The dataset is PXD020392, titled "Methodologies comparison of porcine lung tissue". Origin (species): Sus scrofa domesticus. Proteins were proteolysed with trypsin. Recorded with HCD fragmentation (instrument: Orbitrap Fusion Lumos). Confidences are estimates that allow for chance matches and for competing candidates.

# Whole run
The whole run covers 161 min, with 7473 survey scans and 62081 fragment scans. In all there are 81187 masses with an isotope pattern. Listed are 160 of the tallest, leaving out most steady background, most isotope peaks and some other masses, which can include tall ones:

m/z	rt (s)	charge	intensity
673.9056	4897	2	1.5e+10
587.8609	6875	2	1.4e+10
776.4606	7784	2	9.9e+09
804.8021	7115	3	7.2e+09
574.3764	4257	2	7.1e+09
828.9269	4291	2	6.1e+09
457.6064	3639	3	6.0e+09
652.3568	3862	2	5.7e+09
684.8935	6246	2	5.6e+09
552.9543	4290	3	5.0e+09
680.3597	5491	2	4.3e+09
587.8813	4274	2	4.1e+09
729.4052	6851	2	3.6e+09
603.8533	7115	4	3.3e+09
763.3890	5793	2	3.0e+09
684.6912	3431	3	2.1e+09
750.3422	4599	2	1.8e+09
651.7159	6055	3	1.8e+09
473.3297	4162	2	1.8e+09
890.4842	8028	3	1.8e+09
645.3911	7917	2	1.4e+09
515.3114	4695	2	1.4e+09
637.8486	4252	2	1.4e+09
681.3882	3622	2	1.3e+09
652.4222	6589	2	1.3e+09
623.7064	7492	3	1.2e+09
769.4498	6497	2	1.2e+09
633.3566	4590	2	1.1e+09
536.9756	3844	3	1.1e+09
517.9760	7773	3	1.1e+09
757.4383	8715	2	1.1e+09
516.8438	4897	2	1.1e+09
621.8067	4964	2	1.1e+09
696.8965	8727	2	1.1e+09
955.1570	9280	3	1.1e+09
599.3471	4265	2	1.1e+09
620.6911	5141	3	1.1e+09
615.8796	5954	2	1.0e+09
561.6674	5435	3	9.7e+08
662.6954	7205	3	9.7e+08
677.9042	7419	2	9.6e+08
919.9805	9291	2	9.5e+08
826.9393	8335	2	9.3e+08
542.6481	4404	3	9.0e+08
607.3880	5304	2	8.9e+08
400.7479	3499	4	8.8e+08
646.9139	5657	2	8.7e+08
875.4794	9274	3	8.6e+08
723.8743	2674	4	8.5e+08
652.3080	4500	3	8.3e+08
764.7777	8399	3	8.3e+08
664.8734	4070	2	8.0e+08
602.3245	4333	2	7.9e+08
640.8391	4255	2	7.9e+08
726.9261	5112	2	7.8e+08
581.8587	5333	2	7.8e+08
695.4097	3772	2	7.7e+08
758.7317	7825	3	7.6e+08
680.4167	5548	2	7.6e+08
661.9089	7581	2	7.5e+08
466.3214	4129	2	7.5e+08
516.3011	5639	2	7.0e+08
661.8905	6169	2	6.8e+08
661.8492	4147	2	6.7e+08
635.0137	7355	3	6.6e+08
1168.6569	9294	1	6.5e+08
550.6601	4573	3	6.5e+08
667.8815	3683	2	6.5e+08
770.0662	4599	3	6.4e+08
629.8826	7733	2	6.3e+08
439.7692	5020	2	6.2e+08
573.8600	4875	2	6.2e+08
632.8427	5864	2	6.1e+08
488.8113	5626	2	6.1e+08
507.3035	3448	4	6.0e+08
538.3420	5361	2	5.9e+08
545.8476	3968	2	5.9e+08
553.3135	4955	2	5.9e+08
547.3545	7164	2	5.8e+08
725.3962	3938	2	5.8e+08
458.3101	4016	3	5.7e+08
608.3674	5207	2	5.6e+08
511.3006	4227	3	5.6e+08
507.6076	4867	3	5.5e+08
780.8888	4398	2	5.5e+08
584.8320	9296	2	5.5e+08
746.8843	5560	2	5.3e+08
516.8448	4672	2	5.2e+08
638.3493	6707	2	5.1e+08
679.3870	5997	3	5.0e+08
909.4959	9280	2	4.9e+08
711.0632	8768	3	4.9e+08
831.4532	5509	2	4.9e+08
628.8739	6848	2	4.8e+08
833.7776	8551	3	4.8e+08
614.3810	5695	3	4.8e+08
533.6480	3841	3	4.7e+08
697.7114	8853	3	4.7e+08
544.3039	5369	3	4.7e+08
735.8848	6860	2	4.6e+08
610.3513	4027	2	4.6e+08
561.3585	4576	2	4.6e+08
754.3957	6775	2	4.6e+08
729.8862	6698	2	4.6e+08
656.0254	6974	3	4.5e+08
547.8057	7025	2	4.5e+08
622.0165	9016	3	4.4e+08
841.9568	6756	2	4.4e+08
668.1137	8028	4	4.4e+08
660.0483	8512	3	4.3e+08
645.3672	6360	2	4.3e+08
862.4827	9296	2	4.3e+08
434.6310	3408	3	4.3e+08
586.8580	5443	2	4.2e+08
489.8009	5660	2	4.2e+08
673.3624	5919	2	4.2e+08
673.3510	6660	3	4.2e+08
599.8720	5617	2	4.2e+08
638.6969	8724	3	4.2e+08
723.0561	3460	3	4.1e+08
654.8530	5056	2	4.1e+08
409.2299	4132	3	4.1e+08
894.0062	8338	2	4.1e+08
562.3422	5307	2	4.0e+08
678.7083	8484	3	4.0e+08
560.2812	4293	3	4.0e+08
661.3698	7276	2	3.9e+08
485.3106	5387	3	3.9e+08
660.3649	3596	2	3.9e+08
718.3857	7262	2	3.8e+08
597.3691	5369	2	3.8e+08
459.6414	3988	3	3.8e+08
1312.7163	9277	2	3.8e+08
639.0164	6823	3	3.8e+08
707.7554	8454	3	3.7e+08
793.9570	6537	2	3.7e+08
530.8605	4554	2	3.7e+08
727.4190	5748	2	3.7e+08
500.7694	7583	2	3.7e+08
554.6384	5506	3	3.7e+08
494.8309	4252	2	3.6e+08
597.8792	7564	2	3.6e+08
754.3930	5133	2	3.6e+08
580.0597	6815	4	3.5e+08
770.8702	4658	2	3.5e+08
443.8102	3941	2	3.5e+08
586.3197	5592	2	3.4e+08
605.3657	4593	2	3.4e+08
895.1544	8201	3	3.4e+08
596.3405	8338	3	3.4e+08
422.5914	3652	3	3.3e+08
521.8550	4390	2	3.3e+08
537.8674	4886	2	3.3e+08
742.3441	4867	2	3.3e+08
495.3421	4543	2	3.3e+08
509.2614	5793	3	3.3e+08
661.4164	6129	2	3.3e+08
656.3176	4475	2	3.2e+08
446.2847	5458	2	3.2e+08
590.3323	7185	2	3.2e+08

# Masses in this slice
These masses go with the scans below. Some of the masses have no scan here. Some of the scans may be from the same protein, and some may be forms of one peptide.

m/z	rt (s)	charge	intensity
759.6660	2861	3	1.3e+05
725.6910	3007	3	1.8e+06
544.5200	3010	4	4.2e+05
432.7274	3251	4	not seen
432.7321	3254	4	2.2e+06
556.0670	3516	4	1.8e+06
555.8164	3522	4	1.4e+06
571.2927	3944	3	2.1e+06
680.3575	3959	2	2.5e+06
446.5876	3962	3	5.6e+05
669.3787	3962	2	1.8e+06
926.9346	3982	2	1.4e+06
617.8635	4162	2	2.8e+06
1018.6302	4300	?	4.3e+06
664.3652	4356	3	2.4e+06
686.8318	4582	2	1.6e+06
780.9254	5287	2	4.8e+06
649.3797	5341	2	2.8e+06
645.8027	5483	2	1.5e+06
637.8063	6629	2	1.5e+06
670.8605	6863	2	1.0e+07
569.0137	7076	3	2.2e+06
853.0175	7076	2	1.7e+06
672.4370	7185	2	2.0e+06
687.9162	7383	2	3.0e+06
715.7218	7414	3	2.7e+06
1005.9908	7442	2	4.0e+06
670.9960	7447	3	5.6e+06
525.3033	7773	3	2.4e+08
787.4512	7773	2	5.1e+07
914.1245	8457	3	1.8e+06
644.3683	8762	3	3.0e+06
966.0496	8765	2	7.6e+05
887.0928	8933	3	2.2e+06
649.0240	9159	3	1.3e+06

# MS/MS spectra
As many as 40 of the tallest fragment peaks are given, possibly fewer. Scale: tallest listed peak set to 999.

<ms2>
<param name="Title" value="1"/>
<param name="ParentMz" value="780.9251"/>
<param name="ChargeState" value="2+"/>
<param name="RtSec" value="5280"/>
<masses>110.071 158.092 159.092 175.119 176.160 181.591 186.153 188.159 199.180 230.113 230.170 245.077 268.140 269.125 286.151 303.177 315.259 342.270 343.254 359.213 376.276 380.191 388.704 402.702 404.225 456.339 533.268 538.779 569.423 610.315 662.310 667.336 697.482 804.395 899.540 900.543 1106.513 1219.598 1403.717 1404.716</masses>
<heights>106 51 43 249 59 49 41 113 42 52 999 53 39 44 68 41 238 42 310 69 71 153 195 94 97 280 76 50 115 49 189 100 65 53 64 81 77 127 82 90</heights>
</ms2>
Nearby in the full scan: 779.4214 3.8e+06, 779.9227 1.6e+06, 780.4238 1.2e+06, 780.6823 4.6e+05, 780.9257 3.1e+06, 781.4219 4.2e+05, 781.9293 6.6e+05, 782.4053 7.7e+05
What each peak is: whole tag at 230.170; b1 at 343.254; b2 at 456.339; y1 at 175.119; a1 at 315.259; y5 at 662.310; b3 at 569.423; y3 at 404.225; y4 at 533.268; y2-NH3 at 286.151; b4 at 697.482; b6 at 899.540; y1-NH3 at 158.092; y2 at 303.177
Best candidate: [TMT6plex]-ILIQSDEETQR - 99%

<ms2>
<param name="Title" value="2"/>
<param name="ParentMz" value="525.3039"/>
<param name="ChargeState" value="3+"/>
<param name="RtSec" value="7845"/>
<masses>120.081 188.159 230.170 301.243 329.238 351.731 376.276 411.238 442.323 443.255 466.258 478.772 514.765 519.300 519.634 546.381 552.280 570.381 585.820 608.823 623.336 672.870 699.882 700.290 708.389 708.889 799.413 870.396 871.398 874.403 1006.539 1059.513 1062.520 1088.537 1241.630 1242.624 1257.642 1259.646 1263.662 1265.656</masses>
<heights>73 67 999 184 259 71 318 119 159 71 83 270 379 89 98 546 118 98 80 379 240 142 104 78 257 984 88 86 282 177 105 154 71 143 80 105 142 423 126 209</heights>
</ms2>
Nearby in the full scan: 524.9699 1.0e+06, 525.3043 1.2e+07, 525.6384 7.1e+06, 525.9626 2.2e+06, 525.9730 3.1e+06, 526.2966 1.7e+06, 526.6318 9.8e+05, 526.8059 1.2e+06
What each peak is: whole tag at 230.170; y3 at 546.381; y1 at 376.276; b1 at 329.238; y9^2 at 623.336; a1 at 301.243; b2 at 442.323; b3 at 570.381; parent-H2O^3 M+1 at 519.634; parent-H2O^3 at 519.300; Imm-F at 120.081
Best candidate: [TMT6plex]-VLQSFSDGLK[TMT6plex] + a sodium ion in place of a proton (+21.982 Da) (site open) - 90%

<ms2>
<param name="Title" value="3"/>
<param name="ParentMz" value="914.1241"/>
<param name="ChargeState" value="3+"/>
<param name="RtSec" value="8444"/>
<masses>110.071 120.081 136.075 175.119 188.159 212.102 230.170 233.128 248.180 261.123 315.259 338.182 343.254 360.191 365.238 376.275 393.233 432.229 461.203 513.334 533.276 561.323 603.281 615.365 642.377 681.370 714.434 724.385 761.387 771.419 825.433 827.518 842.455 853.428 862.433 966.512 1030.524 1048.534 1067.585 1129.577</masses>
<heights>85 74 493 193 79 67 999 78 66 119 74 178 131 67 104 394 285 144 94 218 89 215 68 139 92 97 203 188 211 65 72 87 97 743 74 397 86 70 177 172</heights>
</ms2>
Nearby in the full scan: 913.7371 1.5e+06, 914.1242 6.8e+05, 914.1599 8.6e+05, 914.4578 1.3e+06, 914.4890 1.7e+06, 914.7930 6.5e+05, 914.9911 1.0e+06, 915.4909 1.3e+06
What each peak is: whole tag at 230.170; b5 at 853.428; Imm-Y at 136.075; b6 at 966.512; y1 at 376.275; b1 at 393.233; y2 at 513.334; b3 at 561.323; b4 at 724.385; b7 at 1129.577; a1 at 365.238; y5 at 842.455; PAYE internal at 461.203; y3 at 642.377; Imm-H at 110.071; y5-NH3 at 825.433; y4 at 771.419
Best candidate: [TMT6plex]-YPAYELYLYGEGSYAEEHK[TMT6plex] - 99%
Probable co-eluting peptide: [TMT6plex]-SDTIDTVSVPYVFR, charge 2, m/z 914.49; its peaks: y1 at 175.119; b2 at 432.229; b3 at 533.276; y5 at 681.370; b5 at 761.387; b6 at 862.433; b8 at 1048.534; y9 at 1067.585

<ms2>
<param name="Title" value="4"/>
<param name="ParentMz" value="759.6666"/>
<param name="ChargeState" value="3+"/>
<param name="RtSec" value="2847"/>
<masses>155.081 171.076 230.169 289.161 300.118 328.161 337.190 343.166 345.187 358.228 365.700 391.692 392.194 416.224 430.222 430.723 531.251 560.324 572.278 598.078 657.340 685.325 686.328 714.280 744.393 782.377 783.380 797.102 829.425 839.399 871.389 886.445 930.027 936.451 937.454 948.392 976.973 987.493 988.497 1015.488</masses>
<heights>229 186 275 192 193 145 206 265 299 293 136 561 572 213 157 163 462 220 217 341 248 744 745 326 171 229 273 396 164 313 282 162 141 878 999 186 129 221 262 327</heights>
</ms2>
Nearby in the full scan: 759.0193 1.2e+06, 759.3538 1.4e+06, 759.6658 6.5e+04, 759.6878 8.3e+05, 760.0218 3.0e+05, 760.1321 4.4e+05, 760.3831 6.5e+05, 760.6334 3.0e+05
What each peak is: none made
Best candidate: no confident match

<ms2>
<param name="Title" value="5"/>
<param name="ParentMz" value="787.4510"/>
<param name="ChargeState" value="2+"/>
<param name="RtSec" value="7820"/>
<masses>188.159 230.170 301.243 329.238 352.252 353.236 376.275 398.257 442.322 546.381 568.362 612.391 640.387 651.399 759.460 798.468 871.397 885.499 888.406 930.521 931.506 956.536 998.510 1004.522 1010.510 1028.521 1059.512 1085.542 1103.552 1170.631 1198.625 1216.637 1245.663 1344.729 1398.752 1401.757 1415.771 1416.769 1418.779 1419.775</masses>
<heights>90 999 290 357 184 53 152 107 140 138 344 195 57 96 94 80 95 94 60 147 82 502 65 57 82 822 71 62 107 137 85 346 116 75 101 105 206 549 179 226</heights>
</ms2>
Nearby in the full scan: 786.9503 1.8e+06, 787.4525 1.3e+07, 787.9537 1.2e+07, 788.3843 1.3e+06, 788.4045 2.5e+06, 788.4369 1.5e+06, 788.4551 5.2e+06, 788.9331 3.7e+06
Same neutral mass as scan 2, at another charge and at about the same time. Shared peaks include scan 2's b1, b2, y1 and y3.
What each peak is: whole tag at 230.170; b7 at 1028.521; b1 at 329.238; a1 at 301.243; y1 at 376.275; b2 at 442.322; y3 at 546.381; a9 at 1170.631; y9 at 1245.663; b9 at 1198.625; b7-H2O at 1010.510; b8 at 1085.542; y7 at 1004.522; b4-NH3 at 640.387
Best candidate: [TMT6plex]-VLQSFSDGLK[TMT6plex], carrying a sodium ion in place of a proton (+21.982 Da) at an undetermined site - 90%

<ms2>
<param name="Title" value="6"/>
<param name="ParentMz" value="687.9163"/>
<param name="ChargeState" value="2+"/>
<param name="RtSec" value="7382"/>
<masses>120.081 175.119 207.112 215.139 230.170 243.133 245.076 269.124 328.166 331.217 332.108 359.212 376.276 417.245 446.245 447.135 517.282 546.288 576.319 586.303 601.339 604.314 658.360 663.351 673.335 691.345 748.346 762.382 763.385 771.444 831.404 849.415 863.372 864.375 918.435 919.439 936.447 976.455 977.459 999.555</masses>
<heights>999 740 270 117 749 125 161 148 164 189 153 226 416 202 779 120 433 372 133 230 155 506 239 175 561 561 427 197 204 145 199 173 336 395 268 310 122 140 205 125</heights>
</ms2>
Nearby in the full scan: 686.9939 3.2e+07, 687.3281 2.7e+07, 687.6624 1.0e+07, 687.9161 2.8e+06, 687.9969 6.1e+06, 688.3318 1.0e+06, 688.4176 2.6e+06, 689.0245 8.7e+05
What each peak is: whole tag at 230.170; y1 at 376.276; b4 at 658.360; b1 at 359.212; a1 at 331.217; b3 at 601.339; b5 at 771.444; b7 at 999.555
Best candidate: [TMT6plex]-ELEGLIDK[TMT6plex] - 90%
Probable co-eluting peptide: [TMT6plex]-TDASSASSFLDSDELER, charge 3, m/z 686.99; its peaks: y1 at 175.119; y3 at 417.245; b2 at 446.245; b3 at 517.282; y4 at 546.288; b4 at 604.314; b5 at 691.345; y6 at 748.346; b6 at 762.382; b7 at 849.415; y7 at 863.372; b8 at 936.447; y8 at 976.455

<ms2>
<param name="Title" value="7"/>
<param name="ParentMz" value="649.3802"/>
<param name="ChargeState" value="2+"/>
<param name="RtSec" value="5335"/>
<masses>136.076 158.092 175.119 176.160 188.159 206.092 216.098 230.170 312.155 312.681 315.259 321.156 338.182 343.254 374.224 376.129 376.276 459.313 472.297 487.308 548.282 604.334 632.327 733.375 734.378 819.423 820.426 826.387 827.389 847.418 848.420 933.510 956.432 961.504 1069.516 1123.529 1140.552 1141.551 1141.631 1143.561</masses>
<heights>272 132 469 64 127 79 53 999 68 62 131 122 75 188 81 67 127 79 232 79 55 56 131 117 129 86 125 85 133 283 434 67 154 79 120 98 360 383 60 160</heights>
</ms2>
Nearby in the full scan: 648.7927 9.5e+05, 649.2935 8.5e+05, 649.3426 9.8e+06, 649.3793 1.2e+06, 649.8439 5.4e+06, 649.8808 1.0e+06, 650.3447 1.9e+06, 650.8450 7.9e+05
What each peak is: none made
Best candidate: unassigned

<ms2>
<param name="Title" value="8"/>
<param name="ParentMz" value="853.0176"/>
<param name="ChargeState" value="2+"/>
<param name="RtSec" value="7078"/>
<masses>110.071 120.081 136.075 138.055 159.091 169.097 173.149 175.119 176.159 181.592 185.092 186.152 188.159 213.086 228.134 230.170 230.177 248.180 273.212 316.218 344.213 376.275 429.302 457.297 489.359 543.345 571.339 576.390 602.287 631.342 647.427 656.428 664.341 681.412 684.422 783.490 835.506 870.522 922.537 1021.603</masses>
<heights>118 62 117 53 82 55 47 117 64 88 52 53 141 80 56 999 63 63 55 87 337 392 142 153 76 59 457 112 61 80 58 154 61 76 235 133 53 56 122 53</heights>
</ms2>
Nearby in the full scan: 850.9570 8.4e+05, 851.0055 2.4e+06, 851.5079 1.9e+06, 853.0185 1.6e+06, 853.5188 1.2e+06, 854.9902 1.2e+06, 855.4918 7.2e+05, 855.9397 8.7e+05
What each peak is: whole tag at 230.170; b3 at 571.339; y1 at 376.275; b1 at 344.213; b4 at 684.422; a4 at 656.428; b2 at 457.297; a2 at 429.302; b5 at 783.490; y7 at 922.537; y3 at 576.390; a1 at 316.218; y2 at 489.359; y11^2 at 681.412; a3 at 543.345; y4 at 647.427; LN internal at 228.134; b6 at 870.522; y6 at 835.506; y8 at 1021.603
Best candidate: [TMT6plex]-NLNLVSSTASIK[TMT6plex] - 99%

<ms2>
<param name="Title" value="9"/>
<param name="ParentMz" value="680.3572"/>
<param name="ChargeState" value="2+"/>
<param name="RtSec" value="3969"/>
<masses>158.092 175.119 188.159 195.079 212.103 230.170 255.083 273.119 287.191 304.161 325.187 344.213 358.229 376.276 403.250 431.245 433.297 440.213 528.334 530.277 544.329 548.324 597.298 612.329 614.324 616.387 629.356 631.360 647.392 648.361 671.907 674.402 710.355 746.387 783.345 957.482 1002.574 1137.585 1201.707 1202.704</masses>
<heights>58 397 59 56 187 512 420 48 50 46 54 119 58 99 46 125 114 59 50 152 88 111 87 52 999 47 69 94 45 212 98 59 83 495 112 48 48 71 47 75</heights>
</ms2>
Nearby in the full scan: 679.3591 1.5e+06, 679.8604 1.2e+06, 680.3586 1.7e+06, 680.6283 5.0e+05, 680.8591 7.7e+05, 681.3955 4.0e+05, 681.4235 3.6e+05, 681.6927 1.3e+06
What each peak is: y5 at 614.324; whole tag at 230.170; b5 at 746.387; y1 at 175.119; PN internal at 212.103; b2 at 431.245; b1 at 344.213; b4 at 631.360; b3 at 544.329; y5-NH3 at 597.298; DPNI internal at 440.213; y1-NH3 at 158.092; PNI internal at 325.187; y2-NH3 at 273.119; b7 at 957.482; a2 at 403.250
Best candidate: [TMT6plex]-NSLSDPNIDR - 99%

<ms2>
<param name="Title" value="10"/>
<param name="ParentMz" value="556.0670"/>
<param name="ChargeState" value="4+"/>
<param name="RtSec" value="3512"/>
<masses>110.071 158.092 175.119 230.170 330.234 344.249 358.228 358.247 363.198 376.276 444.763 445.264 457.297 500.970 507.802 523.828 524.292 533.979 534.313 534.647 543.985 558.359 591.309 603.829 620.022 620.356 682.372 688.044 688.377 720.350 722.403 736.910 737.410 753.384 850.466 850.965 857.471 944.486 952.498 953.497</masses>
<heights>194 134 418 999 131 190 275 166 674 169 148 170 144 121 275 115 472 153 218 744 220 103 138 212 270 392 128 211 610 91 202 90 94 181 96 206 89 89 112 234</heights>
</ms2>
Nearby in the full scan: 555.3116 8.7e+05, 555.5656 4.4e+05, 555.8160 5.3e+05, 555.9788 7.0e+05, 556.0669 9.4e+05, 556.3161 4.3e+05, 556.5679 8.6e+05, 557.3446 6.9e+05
What each peak is: whole tag at 230.170; y3 at 363.198; y1 at 175.119; b10^3 M+1 at 620.356; b1 at 358.228; b5^2 at 507.802; b10^3 at 620.022; b8^3 at 543.985; y8^2 at 603.829; y11^2 at 753.384; b2^2 at 358.247; y5 at 591.309; y1-NH3 at 158.092; a1 at 330.234; b7^3 at 500.970; y6 at 720.350
Best candidate: [TMT6plex]-QK[TMT6plex]PSDK[TMT6plex]EEIDTSR picked at isotope +1 - 99%

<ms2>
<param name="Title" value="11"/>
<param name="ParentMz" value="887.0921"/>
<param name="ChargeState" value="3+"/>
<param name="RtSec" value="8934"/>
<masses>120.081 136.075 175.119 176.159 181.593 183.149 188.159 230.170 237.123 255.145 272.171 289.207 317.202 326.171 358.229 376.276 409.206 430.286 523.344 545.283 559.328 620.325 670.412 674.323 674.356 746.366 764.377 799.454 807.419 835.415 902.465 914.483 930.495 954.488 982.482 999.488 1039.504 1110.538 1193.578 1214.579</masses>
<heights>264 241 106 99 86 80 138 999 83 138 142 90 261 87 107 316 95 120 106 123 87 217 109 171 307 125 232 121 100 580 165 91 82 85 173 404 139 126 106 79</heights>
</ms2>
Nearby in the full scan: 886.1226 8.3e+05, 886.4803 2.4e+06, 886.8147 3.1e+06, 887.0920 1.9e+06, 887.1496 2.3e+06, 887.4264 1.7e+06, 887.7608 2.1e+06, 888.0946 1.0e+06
What each peak is: whole tag at 230.170; b6 at 835.415; y8 at 999.488; Imm-F at 120.081; Imm-Y at 136.075; b5 at 764.377; b3 at 620.325; b7 at 982.482; y5 at 674.323; y2 at 272.171; b8 at 1039.504; y2-NH3 at 255.145; b9 at 1110.538; b5-H2O at 746.366; y4 at 545.283; b1 at 358.229; y1 at 175.119; b10-H2O at 1193.578; a6 at 807.419; PLD internal at 326.171; a7 at 954.488; y10 at 1214.579
Best candidate: [TMT6plex]-QFDGSAFGATYASQPLDESWPR - 99%
Probable co-eluting peptide: [TMT6plex]-SIEDLDENQLK[TMT6plex]DEFFK[TMT6plex], charge 3, m/z 886.48; its peaks: y1 at 376.276; b2 at 430.286; y2 at 523.344; b3 at 559.328; y3 at 670.412; b4 at 674.356; y4 at 799.454; b6 at 902.465; y5 at 914.483

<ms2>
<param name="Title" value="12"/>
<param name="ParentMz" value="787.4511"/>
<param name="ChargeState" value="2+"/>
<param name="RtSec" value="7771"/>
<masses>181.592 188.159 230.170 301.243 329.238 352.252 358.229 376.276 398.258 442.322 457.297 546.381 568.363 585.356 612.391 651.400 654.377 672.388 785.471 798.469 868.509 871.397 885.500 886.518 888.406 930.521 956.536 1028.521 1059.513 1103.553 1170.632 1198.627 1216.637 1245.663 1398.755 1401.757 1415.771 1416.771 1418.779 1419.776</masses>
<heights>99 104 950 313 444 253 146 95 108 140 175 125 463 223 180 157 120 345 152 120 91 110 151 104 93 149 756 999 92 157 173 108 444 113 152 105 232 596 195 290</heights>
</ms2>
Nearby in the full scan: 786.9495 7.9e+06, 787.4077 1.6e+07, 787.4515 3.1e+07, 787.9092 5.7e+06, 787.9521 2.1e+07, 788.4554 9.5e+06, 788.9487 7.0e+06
What each peak is: b7 at 1028.521; whole tag at 230.170; b1 at 329.238; a1 at 301.243; a9 at 1170.632; b2 at 442.322; y3 at 546.381; y9 at 1245.663; b9 at 1198.627; y1 at 376.276
Best candidate: [TMT6plex]-VLQSFSDGLK[TMT6plex] with a sodium ion in place of a proton (+21.982 Da) (unlocalised) - 35%

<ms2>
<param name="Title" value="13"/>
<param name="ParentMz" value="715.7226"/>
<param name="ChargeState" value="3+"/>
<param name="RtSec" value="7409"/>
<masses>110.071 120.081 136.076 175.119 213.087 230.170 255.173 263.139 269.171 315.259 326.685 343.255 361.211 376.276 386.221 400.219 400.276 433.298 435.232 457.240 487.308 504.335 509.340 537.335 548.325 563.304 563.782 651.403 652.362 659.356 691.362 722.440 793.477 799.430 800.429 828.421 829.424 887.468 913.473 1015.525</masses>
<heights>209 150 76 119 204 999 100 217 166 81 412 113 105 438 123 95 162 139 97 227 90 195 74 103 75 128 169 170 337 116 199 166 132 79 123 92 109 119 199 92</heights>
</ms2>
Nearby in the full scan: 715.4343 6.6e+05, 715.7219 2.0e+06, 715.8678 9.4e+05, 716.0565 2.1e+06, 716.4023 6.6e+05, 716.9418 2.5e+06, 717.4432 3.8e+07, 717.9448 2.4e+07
What each peak is: whole tag at 230.170; y1 at 376.276; b4^2 at 326.685; b4 at 652.362; b6^2 at 457.240; Imm-H at 110.071; PD internal at 213.087; b6 at 913.473; y2 at 504.335; y3 at 651.403; b3^2 at 269.171; y4 at 722.440; b2 at 400.276; Imm-F at 120.081; y5 at 793.477; b1 at 343.255; b3 at 537.335; b5^2 at 400.219; y2-NH3 at 487.308; a1 at 315.259; b5 at 799.430; a3 at 509.340
Best candidate: [TMT6plex]-LGHDFNPDVQAAFQK[TMT6plex] - 99%

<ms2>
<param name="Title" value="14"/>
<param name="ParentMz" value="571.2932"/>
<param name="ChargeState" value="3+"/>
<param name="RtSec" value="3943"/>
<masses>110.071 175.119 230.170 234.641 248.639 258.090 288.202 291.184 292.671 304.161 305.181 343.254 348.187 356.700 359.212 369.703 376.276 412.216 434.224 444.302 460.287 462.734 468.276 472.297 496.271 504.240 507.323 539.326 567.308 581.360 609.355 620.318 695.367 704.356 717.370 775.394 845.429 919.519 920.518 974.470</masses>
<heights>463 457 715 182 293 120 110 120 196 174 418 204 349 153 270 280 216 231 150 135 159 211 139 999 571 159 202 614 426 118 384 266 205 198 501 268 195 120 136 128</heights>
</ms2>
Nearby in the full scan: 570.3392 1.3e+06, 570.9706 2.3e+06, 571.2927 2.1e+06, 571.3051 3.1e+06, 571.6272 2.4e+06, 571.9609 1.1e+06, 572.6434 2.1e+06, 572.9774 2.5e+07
What each peak is: b2 at 472.297; whole tag at 230.170; y6 at 717.370; Imm-H at 110.071; y1 at 175.119; b3^2 at 305.181; b3 at 609.355; b4^2 at 369.703; y5 at 620.318; b6^2 at 462.734; b1 at 343.254; y8 at 845.429; y4 at 460.287; b5^2 at 434.224; a2 at 444.302; y9 at 974.470; PC[Carbamidomethyl] internal at 258.090; a3 at 581.360; y2 at 288.202
Best candidate: [TMT6plex]-LEHEEGAPC[Carbamidomethyl]TAIR - 99%
Probable co-eluting peptide: [TMT6plex]-EHAQQLATVAEER, charge 3, m/z 570.97; its peaks: y2 at 304.161; b2 at 496.271; y4 at 504.240; b3 at 567.308; b4 at 695.367; y6 at 704.356; y7 at 775.394

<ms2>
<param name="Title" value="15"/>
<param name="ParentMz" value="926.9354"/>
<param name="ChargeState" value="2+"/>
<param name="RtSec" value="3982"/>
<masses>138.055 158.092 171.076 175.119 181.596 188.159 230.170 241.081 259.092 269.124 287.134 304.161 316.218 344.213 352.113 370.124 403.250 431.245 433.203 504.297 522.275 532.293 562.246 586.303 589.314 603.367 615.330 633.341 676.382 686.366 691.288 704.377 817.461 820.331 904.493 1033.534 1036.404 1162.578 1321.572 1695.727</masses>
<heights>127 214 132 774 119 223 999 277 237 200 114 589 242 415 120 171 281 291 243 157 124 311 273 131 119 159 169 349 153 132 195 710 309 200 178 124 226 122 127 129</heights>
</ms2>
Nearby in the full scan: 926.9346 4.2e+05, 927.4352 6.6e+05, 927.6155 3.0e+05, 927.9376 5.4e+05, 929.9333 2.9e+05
What each peak is: whole tag at 230.170; y1 at 175.119; b5 at 704.377; y2 at 304.161; b1 at 344.213; b4 at 633.341; b3 at 532.293; b6 at 817.461; b2 at 431.245; a2 at 403.250; EE-H2O internal at 241.081; y4 at 562.246; y3 at 433.203; a1 at 316.218; EE internal at 259.092; y8 at 1036.404; y1-NH3 at 158.092; y6 at 820.331; y5 at 691.288; b7 at 904.493; b4-H2O at 615.330; a3 at 504.297; a5 at 676.382; b5-H2O at 686.366; y11 at 1321.572; b8 at 1033.534; b9 at 1162.578; y2-NH3 at 287.134
Best candidate: [TMT6plex]-NSTTALSEEEEEER - 99%

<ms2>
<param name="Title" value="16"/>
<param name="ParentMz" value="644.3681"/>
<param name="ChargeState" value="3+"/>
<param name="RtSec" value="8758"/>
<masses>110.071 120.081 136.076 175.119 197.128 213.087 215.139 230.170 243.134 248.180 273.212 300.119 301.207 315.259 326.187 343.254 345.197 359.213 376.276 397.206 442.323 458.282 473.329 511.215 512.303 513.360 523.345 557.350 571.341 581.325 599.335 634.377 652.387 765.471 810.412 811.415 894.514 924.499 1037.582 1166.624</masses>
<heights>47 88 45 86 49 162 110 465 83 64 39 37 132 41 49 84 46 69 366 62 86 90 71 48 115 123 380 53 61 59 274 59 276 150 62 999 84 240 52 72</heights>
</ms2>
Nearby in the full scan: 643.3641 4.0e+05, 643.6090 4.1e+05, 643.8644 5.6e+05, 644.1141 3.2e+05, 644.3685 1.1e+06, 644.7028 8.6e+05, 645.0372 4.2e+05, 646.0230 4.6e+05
What each peak is: b6 at 811.415; whole tag at 230.170; y2 at 523.345; y1 at 376.276; y3 at 652.387; b4 at 599.335; b7 at 924.499; PD internal at 213.087; y4 at 765.471; b1 at 301.207; b3 at 512.303; LE-CO internal at 215.139; Imm-F at 120.081; y5 at 894.514; LE internal at 243.134; b9 at 1166.624; a4 at 571.341; y3-H2O at 634.377; b4-H2O at 581.325; b8 at 1037.582; PNSPD internal at 511.215; a1 at 273.212; SPD internal at 300.119
Best candidate: [TMT6plex]-APNSPDILEIEFK[TMT6plex] - 99%

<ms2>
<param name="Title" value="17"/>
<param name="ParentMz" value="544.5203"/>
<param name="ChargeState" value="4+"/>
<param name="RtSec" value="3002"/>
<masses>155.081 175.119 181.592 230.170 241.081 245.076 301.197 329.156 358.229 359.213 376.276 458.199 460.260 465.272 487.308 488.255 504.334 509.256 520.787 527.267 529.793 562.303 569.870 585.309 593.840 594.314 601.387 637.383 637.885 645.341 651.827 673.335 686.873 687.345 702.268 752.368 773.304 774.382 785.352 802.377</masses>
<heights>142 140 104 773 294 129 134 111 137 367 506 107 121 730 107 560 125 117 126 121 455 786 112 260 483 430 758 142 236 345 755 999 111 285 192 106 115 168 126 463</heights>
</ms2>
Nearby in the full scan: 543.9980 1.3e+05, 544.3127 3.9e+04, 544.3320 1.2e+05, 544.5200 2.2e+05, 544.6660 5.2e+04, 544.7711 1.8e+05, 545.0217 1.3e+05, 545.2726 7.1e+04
What each peak is: b4 at 673.335; whole tag at 230.170; y3 at 601.387; y9^2 at 651.827; y6^2 at 465.272; b2 at 488.255; y1 at 376.276; b5 at 802.377; y7^2 at 529.793; y8^2 at 594.314; b1 at 359.213; a4 at 645.341; y10^2 at 687.345; y8-H2O^2 at 585.309; a5 at 774.382; y3^2 at 301.197; DE internal at 245.076; b5-NH3 at 785.352; y7-H2O^2 at 520.787; y2 at 504.334; a2 at 460.260; b3-H2O at 527.267; GRD internal at 329.156; y2-NH3 at 487.308; EGRD internal at 458.199
Best candidate: [TMT6plex]-EEGQEADEEGRDPQK[TMT6plex] - 99%

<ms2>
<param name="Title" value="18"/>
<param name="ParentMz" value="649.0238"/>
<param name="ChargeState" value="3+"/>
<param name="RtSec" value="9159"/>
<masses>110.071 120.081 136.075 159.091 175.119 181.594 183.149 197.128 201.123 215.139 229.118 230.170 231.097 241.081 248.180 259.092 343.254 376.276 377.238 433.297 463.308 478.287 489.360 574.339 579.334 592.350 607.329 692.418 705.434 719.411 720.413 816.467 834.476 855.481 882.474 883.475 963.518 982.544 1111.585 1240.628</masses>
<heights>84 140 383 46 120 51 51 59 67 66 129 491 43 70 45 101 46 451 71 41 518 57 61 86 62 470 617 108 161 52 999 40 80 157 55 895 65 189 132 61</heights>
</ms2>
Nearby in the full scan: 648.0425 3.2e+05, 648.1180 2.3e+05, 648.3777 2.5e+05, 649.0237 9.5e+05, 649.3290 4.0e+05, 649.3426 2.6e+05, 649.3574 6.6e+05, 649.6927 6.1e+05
What each peak is: b4 at 720.413; b5 at 883.475; b3 at 607.329; y2 at 463.308; whole tag at 230.170; y3 at 592.350; y1 at 376.276; Imm-Y at 136.075; b6 at 982.544; y4 at 705.434; a5 at 855.481; Imm-F at 120.081; b7 at 1111.585; VE internal at 229.118; a4 at 692.418; EE internal at 259.092; y3-H2O at 574.339; y5 at 834.476; b1 at 377.238; EE-H2O internal at 241.081; VE-CO internal at 201.123; y6 at 963.518; a3 at 579.334; b8 at 1240.628; b2 at 478.287; TE internal at 231.097; y5-H2O at 816.467
Best candidate: [TMT6plex]-FTELYVEELESK[TMT6plex] - 99%

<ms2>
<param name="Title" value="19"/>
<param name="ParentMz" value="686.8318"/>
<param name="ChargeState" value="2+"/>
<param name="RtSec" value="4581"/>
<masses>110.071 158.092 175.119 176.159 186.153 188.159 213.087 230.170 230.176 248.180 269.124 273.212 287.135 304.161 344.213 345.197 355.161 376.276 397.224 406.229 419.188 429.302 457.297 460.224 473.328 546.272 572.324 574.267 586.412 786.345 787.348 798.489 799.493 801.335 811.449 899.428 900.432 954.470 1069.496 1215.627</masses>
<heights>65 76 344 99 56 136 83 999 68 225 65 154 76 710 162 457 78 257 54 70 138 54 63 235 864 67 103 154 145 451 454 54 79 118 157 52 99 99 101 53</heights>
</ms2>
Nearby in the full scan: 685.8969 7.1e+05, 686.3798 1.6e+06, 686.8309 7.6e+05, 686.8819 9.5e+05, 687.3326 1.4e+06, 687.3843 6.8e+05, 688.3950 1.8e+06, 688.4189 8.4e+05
What each peak is: whole tag at 230.170; y2 at 304.161; y1 at 175.119; b1 at 344.213; y3 at 419.188; y7 at 801.335; b3 at 572.324; b8 at 1069.496; b7 at 954.470; y1-NH3 at 158.092; y2-NH3 at 287.135; b2 at 457.297; a2 at 429.302
Best candidate: [TMT6plex]-NLDD[Dehydrated]GIDDER - 45% / [TMT6plex]-NLDDGID[Dehydrated]DER - 45%

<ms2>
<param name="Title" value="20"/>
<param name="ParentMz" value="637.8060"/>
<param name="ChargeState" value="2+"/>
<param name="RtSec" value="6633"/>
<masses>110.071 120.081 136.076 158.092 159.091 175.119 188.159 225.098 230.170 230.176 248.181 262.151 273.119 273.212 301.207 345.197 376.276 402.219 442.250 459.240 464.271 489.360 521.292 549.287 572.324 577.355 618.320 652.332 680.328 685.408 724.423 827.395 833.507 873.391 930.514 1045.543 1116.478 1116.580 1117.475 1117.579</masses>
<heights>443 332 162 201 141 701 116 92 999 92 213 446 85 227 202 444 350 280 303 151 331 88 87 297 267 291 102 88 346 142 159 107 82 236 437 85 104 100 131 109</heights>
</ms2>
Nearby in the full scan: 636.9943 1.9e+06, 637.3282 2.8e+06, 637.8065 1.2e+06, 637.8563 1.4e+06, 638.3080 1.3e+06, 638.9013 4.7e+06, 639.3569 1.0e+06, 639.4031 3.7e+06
What each peak is: whole tag at 230.170; y1 at 175.119; b4 at 680.328; Imm-F at 120.081; b3 at 549.287; b2 at 402.219; y7 at 873.391; y1-NH3 at 158.092; b5 at 827.395; a4 at 652.332; a3 at 521.292; y2-NH3 at 273.119
Best candidate: [TMT6plex]-GDFMFSADR - 99%

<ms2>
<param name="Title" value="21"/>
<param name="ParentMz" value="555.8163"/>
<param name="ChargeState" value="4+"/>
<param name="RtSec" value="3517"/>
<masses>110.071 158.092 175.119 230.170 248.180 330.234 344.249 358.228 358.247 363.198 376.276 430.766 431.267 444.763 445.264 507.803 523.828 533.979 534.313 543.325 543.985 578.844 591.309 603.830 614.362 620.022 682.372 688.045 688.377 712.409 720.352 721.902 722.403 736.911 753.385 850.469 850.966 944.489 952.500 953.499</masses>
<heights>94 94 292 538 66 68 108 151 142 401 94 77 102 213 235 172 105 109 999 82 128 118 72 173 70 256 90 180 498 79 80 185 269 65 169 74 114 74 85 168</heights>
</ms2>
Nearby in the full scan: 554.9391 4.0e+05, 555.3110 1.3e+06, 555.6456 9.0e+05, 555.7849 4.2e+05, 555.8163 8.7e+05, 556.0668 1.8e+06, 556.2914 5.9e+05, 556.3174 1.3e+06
What each peak is: whole tag at 230.170; y3 at 363.198; y1 at 175.119; b10^3 at 620.022; y8^2 at 603.830; b5^2 at 507.803; y11^2 at 753.385; b1 at 358.228; b2^2 at 358.247; b8^3 at 543.985; y1-NH3 at 158.092; y6 at 720.352; y5 at 591.309; a1 at 330.234
Best candidate: [TMT6plex]-QK[TMT6plex]PSDK[TMT6plex]EEIDTSR - 99%

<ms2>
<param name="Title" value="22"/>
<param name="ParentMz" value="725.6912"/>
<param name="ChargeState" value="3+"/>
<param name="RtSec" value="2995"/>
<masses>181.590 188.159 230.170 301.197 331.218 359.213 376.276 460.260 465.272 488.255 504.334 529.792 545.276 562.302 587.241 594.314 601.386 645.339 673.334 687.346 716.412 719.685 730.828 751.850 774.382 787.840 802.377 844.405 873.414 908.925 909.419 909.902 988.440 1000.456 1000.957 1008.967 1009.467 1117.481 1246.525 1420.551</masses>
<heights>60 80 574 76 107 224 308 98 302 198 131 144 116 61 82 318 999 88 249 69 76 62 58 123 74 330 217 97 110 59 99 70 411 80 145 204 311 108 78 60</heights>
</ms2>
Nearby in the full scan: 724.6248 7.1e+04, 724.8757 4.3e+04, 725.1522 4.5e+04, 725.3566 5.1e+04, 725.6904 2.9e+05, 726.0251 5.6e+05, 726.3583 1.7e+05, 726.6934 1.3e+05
Same neutral mass as scan 17, at another charge and at about the same time. Shared peaks include scan 17's y1, y2, y3, y3^2, y6^2, y7^2, y8^2 and y10^2.
What each peak is: y3 at 601.386; whole tag at 230.170; b7 at 988.440; b12^2 at 787.840; y8^2 at 594.314; y1 at 376.276; y6^2 at 465.272; b4 at 673.334; b1 at 359.213; b5 at 802.377; b2 at 488.255; y7^2 at 529.792; y2 at 504.334; b3 at 545.276; b6 at 873.414; b8 at 1117.481; a1 at 331.218; y14^2 M+1 at 909.419; a2 at 460.260; y13^2 at 844.405; a4 at 645.339; b9 at 1246.525; y4 at 716.412; y3^2 at 301.197; a5 at 774.382; y10^2 at 687.346; parent-H2O^3 at 719.685; y14^2 at 908.925
Best candidate: [TMT6plex]-EEGQEADEEGRDPQK[TMT6plex] - 99%

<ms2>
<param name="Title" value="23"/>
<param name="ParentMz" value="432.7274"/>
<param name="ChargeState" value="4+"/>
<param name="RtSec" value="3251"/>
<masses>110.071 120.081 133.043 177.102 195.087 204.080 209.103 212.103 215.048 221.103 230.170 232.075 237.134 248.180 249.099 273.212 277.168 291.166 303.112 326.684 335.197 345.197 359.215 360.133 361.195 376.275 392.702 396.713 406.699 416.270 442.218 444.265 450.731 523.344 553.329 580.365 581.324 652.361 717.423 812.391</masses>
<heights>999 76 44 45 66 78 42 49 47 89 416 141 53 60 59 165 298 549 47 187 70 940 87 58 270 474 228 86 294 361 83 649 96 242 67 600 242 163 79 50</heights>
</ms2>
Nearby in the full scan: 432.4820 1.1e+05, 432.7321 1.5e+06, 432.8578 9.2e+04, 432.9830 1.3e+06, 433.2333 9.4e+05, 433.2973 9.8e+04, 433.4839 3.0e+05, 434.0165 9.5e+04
What each peak is: Imm-H at 110.071; b1 at 345.197; b2 at 444.265; y3 at 580.365; b3^2 at 291.166; y1 at 376.275; whole tag at 230.170; a2 at 416.270; b5^2 at 406.699; y2 at 523.344; b3 at 581.324; b4^2 at 326.684; b4 at 652.361; AC[Carbamidomethyl] internal at 232.075; y4^2 at 359.215; b6^2 at 442.218; y4 at 717.423; AC[Carbamidomethyl]-CO internal at 204.080; Imm-F at 120.081; a3 at 553.329; HG internal at 195.087; C[Carbamidomethyl]AQ internal at 360.133; VH internal at 237.134; b5 at 812.391; AC[Carbamidomethyl]A internal at 303.112; Imm-C(cam) at 133.043; HA internal at 209.103
Best candidate: [TMT6plex]-DVHAC[Carbamidomethyl]AQHGFK[TMT6plex] - 90%

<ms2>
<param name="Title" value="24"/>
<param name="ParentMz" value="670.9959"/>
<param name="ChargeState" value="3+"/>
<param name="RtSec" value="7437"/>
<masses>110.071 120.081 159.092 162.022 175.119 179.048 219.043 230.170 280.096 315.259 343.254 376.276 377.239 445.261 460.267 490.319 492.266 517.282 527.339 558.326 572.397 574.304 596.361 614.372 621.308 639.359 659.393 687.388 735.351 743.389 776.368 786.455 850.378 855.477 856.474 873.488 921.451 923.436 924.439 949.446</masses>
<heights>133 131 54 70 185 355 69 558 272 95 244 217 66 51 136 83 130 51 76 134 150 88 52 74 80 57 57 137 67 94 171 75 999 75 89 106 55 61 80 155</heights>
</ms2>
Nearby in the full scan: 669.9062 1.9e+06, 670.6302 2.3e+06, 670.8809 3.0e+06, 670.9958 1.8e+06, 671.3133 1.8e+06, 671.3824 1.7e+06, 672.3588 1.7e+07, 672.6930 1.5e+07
What each peak is: whole tag at 230.170; b1 at 343.254; y1 at 175.119; y7 at 776.368; y3 at 460.267; Imm-F at 120.081; a1 at 315.259; b3 at 527.339; b4 at 614.372; y8 at 923.436; Imm-W at 159.092; b4-H2O at 596.361
Best candidate: [TMT6plex]-LPSSSSGDQFGSGDWVR - 90%

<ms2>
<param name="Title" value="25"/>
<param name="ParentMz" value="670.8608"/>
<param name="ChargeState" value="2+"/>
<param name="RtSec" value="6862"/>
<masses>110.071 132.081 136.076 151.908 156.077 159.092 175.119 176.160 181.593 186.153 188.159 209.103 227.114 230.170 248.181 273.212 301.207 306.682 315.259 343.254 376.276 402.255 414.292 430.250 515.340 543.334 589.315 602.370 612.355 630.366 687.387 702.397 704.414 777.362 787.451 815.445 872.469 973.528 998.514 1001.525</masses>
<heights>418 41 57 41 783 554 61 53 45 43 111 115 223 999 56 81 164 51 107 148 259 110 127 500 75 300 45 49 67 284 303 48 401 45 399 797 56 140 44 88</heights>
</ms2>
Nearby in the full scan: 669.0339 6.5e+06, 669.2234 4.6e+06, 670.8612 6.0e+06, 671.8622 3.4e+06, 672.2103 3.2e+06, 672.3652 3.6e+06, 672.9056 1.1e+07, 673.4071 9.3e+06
What each peak is: whole tag at 230.170; b6 at 815.445; y1 at 156.077; Imm-W at 159.092; b2 at 430.250; Imm-H at 110.071; a6 at 787.451; b5 at 687.387; b3 at 543.334; b4 at 630.366; y2 at 227.114; b1 at 301.207; a7 at 973.528; y2-H2O at 209.103; a2 at 402.255; b7 at 1001.525; a1 at 273.212; a3 at 515.340; b4-H2O at 612.355; a4 at 602.370
Best candidate: [TMT6plex]-AELSGQWLAH - 99%

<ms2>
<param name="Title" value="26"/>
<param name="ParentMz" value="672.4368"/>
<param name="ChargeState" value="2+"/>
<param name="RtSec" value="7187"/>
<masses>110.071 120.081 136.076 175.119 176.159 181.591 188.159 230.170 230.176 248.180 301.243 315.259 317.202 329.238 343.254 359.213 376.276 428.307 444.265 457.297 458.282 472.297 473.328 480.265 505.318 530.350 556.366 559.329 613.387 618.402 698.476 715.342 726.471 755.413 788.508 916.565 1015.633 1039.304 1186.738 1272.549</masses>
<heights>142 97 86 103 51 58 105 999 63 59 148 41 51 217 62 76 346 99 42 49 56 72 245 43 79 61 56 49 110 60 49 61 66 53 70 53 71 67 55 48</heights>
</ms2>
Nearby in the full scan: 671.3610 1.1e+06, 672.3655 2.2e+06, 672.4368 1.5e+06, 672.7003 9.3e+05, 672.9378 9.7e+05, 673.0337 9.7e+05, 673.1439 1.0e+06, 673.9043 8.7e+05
What each peak is: whole tag at 230.170; y1 at 376.276; b1 at 329.238; a1 at 301.243; b4 at 613.387; b2 at 428.307; y2 at 505.318; y7 at 1015.633; y5 at 788.508; b5 at 726.471; y3 at 618.402; b3 at 556.366; y6 at 916.565; a5 at 698.476
Best candidate: [TMT6plex]-VVQGLLEK[TMT6plex] - 99%

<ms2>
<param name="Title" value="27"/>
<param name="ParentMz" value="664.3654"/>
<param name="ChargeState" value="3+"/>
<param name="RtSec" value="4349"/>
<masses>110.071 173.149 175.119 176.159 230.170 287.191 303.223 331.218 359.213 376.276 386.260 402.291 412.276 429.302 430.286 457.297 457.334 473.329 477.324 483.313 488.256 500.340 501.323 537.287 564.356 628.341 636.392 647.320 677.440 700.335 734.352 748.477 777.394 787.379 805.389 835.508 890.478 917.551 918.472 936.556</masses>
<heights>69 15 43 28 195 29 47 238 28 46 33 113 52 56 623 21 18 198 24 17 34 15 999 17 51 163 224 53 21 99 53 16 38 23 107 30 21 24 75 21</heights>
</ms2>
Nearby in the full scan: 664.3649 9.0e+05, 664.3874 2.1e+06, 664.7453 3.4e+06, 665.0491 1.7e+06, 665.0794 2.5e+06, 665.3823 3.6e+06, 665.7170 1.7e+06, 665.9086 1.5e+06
What each peak is: b1 at 331.218; whole tag at 230.170; b6 at 805.389; b7 at 918.472; Imm-H at 110.071; b4 at 647.320; b5 at 734.352; y3 at 564.356; a1 at 303.223; y1 at 376.276; a6 at 777.394; y6 at 835.508; y2 at 477.324; b6-H2O at 787.379; y4 at 677.440; y7 at 936.556; a7 at 890.478; y5 at 748.477
Best candidate: [TMT6plex]-TNSDSALHTSALSTK[TMT6plex] - 99%

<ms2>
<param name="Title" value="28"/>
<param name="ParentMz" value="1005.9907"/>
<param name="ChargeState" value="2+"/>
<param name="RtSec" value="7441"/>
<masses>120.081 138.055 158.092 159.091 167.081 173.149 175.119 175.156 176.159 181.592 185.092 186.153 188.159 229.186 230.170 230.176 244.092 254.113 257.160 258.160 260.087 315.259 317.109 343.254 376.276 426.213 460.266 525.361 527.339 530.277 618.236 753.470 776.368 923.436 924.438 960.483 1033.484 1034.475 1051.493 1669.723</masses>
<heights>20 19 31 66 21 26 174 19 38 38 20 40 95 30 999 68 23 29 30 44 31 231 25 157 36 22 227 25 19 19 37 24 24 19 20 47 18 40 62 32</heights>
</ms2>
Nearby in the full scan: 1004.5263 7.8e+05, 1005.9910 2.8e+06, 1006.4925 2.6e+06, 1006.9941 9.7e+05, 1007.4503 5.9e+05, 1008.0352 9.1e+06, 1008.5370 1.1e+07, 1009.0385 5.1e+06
Same neutral mass as scan 24, at another charge and at about the same time. Recurring here: scan 24's b1, b3, y1, y3, y7 and y8.
What each peak is: whole tag at 230.170; a1 at 315.259; y3 at 460.266; y1 at 175.119; b1 at 343.254; Imm-W at 159.091; y9 at 1051.493; b8 at 960.483; y9-NH3 at 1034.475; SGD internal at 260.087; y1-NH3 at 158.092; y2-NH3 at 257.160; GSGD internal at 317.109; y7 at 776.368; Imm-F at 120.081; y8 M+1 at 924.438; b3 at 527.339; y8 at 923.436; y9-H2O at 1033.484
Best candidate: [TMT6plex]-LPSSSSGDQFGSGDWVR - 90%

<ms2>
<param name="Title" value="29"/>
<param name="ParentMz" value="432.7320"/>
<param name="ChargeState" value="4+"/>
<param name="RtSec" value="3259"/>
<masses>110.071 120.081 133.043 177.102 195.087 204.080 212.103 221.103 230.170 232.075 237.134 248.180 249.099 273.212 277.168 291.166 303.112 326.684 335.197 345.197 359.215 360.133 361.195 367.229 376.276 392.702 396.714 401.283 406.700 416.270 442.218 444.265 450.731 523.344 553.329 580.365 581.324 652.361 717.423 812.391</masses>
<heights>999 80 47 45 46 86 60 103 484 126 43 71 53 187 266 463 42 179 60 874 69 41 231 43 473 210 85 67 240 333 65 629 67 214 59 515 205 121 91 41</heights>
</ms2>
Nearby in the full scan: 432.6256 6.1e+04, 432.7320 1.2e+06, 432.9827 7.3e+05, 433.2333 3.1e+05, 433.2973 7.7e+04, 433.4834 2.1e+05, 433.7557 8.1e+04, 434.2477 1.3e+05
The same precursor as scan 23 and at about the same time. Shared peaks include that scan's b5, b5^2, b6^2, y1, y2, y3, y4 and y4^2.
What each peak is: Imm-H at 110.071; b1 at 345.197; b2 at 444.265; y3 at 580.365; whole tag at 230.170; y1 at 376.276; b3^2 at 291.166; a2 at 416.270; b5^2 at 406.700; y2 at 523.344; b3 at 581.324; b4^2 at 326.684; AC[Carbamidomethyl] internal at 232.075; b4 at 652.361; y4 at 717.423; AC[Carbamidomethyl]-CO internal at 204.080; Imm-F at 120.081; y4^2 at 359.215; b6^2 at 442.218; a3 at 553.329; Imm-C(cam) at 133.043; HG internal at 195.087; VH internal at 237.134; AC[Carbamidomethyl]A internal at 303.112; b5 at 812.391; C[Carbamidomethyl]AQ internal at 360.133
Best candidate: [TMT6plex]-DVHAC[Carbamidomethyl]AQHGFK[TMT6plex] - 99%

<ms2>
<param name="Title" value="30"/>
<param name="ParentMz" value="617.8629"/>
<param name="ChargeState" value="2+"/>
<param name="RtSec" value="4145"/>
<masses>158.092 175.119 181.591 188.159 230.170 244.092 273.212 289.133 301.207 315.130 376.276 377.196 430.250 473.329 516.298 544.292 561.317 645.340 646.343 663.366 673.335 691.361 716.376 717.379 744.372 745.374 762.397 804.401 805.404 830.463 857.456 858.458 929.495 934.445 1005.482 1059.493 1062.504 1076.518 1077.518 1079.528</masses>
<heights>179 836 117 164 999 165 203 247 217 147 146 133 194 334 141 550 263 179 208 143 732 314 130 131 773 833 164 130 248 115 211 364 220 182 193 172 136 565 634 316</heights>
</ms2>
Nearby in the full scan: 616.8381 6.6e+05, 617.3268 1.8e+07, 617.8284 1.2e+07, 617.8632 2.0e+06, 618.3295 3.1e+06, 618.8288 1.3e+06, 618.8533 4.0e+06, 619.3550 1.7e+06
What each peak is: whole tag at 230.170; b5-NH3 at 745.374; b3 at 544.292; y2 at 473.329; b4 at 691.361; b5 at 762.397; y1 at 376.276; a4 at 663.366; a3 at 516.298
Best candidate: [TMT6plex]-GQEFAPK[TMT6plex] - 98%
Probable co-eluting peptide: [TMT6plex]-AENEALAMR, charge 2, m/z 617.33; its peaks: y1 at 175.119; y3 at 377.196; b2 at 430.250; y5 at 561.317; b4 at 673.335; b5 at 744.372; y7 at 804.401; b6 at 857.456

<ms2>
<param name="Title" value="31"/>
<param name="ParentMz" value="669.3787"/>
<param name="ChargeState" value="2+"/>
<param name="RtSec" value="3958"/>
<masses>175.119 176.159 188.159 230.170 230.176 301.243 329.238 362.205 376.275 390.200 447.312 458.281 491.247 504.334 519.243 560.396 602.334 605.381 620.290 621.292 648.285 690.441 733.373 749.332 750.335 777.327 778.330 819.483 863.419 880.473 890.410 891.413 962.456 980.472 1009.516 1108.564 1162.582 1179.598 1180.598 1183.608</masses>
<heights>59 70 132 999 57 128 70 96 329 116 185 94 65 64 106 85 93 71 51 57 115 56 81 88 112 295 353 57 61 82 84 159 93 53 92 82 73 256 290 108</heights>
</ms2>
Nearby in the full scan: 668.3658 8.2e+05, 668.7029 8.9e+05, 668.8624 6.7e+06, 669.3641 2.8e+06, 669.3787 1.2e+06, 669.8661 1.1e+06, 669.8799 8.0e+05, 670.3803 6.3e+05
What each peak is: whole tag at 230.170; y1 at 376.275; a1 at 301.243; b2 at 458.281; b4 at 602.334; y7 at 1009.516; y6 at 880.473; b5 at 733.373; y3 at 605.381; b1 at 329.238; y2 at 504.334
Best candidate: [TMT6plex]-VEGSMTQK[TMT6plex] - 99%
Probable co-eluting peptide: [TMT6plex]-C[Carbamidomethyl]EEEIAK[TMT6plex], charge 2, m/z 668.86; its peaks: y2 at 447.312; b2 at 519.243; y3 at 560.396; b3 at 648.285; b4 at 777.327; b5 at 890.410

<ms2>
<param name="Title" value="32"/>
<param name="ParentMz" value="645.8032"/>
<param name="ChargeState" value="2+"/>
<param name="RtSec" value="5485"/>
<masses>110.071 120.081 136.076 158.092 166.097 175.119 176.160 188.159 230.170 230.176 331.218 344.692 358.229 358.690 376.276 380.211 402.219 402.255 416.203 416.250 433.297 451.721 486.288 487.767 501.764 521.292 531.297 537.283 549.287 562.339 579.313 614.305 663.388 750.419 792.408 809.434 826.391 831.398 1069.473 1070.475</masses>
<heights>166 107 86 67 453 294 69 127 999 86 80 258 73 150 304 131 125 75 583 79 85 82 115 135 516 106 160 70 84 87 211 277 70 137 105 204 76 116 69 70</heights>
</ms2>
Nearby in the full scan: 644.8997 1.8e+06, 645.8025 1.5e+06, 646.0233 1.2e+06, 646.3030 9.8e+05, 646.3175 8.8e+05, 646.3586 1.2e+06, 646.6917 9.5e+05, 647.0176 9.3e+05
Compared with scan 20, this peptide measures about 15.99 Da heavier. The peaks in common include that scan's b2, b3 and y1.
What each peak is: whole tag at 230.170; y1 at 175.119; b2 at 402.219; Imm-F at 120.081; a3 at 521.292; b3 at 549.287; y1-NH3 at 158.092
Best candidate: [TMT6plex]-GDFM[Oxidation]FSADR - 90%

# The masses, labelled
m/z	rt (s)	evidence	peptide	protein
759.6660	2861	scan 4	unknown	-
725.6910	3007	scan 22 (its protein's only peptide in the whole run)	[TMT6plex]-EEGQEADEEGRDPQK[TMT6plex]	GOLM1 (rests on one peptide)
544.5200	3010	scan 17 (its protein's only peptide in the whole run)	[TMT6plex]-EEGQEADEEGRDPQK[TMT6plex]	GOLM1 (rests on one peptide)
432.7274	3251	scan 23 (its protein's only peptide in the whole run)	[TMT6plex]-DVHAC[Carbamidomethyl]AQHGFK[TMT6plex]	C8B (rests on one peptide)
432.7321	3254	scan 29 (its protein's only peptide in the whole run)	[TMT6plex]-DVHAC[Carbamidomethyl]AQHGFK[TMT6plex]	C8B (rests on one peptide)
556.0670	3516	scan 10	[TMT6plex]-QK[TMT6plex]PSDK[TMT6plex]EEIDTSR picked at isotope +1	MDN1
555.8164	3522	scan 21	[TMT6plex]-QK[TMT6plex]PSDK[TMT6plex]EEIDTSR	MDN1
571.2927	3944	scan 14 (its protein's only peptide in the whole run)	[TMT6plex]-LEHEEGAPC[Carbamidomethyl]TAIR	CDK16 (rests on one peptide)
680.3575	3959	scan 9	[TMT6plex]-NSLSDPNIDR	ARHGAP35
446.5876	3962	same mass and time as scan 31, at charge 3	[TMT6plex]-VEGSMTQK[TMT6plex]	EXOC2
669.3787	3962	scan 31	[TMT6plex]-VEGSMTQK[TMT6plex]	EXOC2
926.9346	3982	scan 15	[TMT6plex]-NSTTALSEEEEEER	MDN1
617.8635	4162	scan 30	[TMT6plex]-GQEFAPK[TMT6plex]	PGAP1
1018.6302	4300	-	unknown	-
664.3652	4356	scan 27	[TMT6plex]-TNSDSALHTSALSTK[TMT6plex]	CRTC3
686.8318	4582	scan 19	[TMT6plex]-NLDD[Dehydrated]GIDDER (site uncertain)	PABPC1
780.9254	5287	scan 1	[TMT6plex]-ILIQSDEETQR	UPRT
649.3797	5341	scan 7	unknown	-
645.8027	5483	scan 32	[TMT6plex]-GDFM[Oxidation]FSADR	UPRT
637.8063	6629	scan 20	[TMT6plex]-GDFMFSADR	UPRT
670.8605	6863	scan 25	[TMT6plex]-AELSGQWLAH	EXOC2
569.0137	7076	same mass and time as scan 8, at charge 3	[TMT6plex]-NLNLVSSTASIK[TMT6plex]	ARHGAP35
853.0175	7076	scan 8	[TMT6plex]-NLNLVSSTASIK[TMT6plex]	ARHGAP35
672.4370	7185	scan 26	[TMT6plex]-VVQGLLEK[TMT6plex]	MDN1
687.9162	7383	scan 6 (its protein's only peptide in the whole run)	[TMT6plex]-ELEGLIDK[TMT6plex]	FIS1 (rests on one peptide)
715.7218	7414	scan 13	[TMT6plex]-LGHDFNPDVQAAFQK[TMT6plex]	HBB (or a close relative)
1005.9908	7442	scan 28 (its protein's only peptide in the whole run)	[TMT6plex]-LPSSSSGDQFGSGDWVR	SGCB (rests on one peptide)
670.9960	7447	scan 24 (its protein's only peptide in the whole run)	[TMT6plex]-LPSSSSGDQFGSGDWVR	SGCB (rests on one peptide)
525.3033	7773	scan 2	[TMT6plex]-VLQSFSDGLK[TMT6plex], carrying a sodium ion in place of a proton (+21.982 Da) at an undetermined site	HBB (or a close relative)
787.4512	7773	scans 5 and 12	[TMT6plex]-VLQSFSDGLK[TMT6plex] plus a sodium ion in place of a proton (+21.982 Da), site not determined	HBB (or a close relative)
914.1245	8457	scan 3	[TMT6plex]-YPAYELYLYGEGSYAEEHK[TMT6plex]	PGAP1
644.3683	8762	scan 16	[TMT6plex]-APNSPDILEIEFK[TMT6plex]	ASS1
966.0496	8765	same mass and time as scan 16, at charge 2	[TMT6plex]-APNSPDILEIEFK[TMT6plex]	ASS1
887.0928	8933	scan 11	[TMT6plex]-QFDGSAFGATYASQPLDESWPR	CRTC3
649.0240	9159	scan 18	[TMT6plex]-FTELYVEELESK[TMT6plex]	MDN1

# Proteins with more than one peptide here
- Scans 1, 20 and 32: 2 peptides of Uracil phosphoribosyltransferase homolog (UPRT, A0A8D0PPS8). These scans cover residues 129-137 and 202-212 of its 304 residues.
- Scans 2, 5 and 13: 2 peptides of Hemoglobin subunit beta (HBB, P02067). These scans cover residues 68-77 and 119-133 of its 147 residues. 1 of the peptides could also come from a close relative. Scan 12 may belong here too.
- Scans 3 and 30: 2 peptides of GPI inositol-deacylase (PGAP1, A0A0B8RSE8). These scans cover residues 61-79 and 160-166 of its 922 residues.
- Scans 8 and 9: 2 peptides of Rho GTPase-activating protein 35 (ARHGAP35, A0A8D0QT22). These scans cover residues 588-597 and 764-775 of its 1513 residues.
- Scans 10, 15, 18, 21 and 26: 4 peptides of Midasin (MDN1, A0A8D2CF38). These scans cover residues 902-913, 1434-1446, 2406-2413 and 3558-3571 of its 5600 residues.
- Scans 11 and 27: 2 peptides of CREB regulated transcription coactivator 3 (CRTC3, A0A4X1UGG8). These scans cover residues 117-138 and 160-174 of its 646 residues.
- Scans 25 and 31: 2 peptides of Exocyst complex component 2 (EXOC2, A0A8D1KWR2). These scans cover residues 234-241 and 541-550 of its 1000 residues.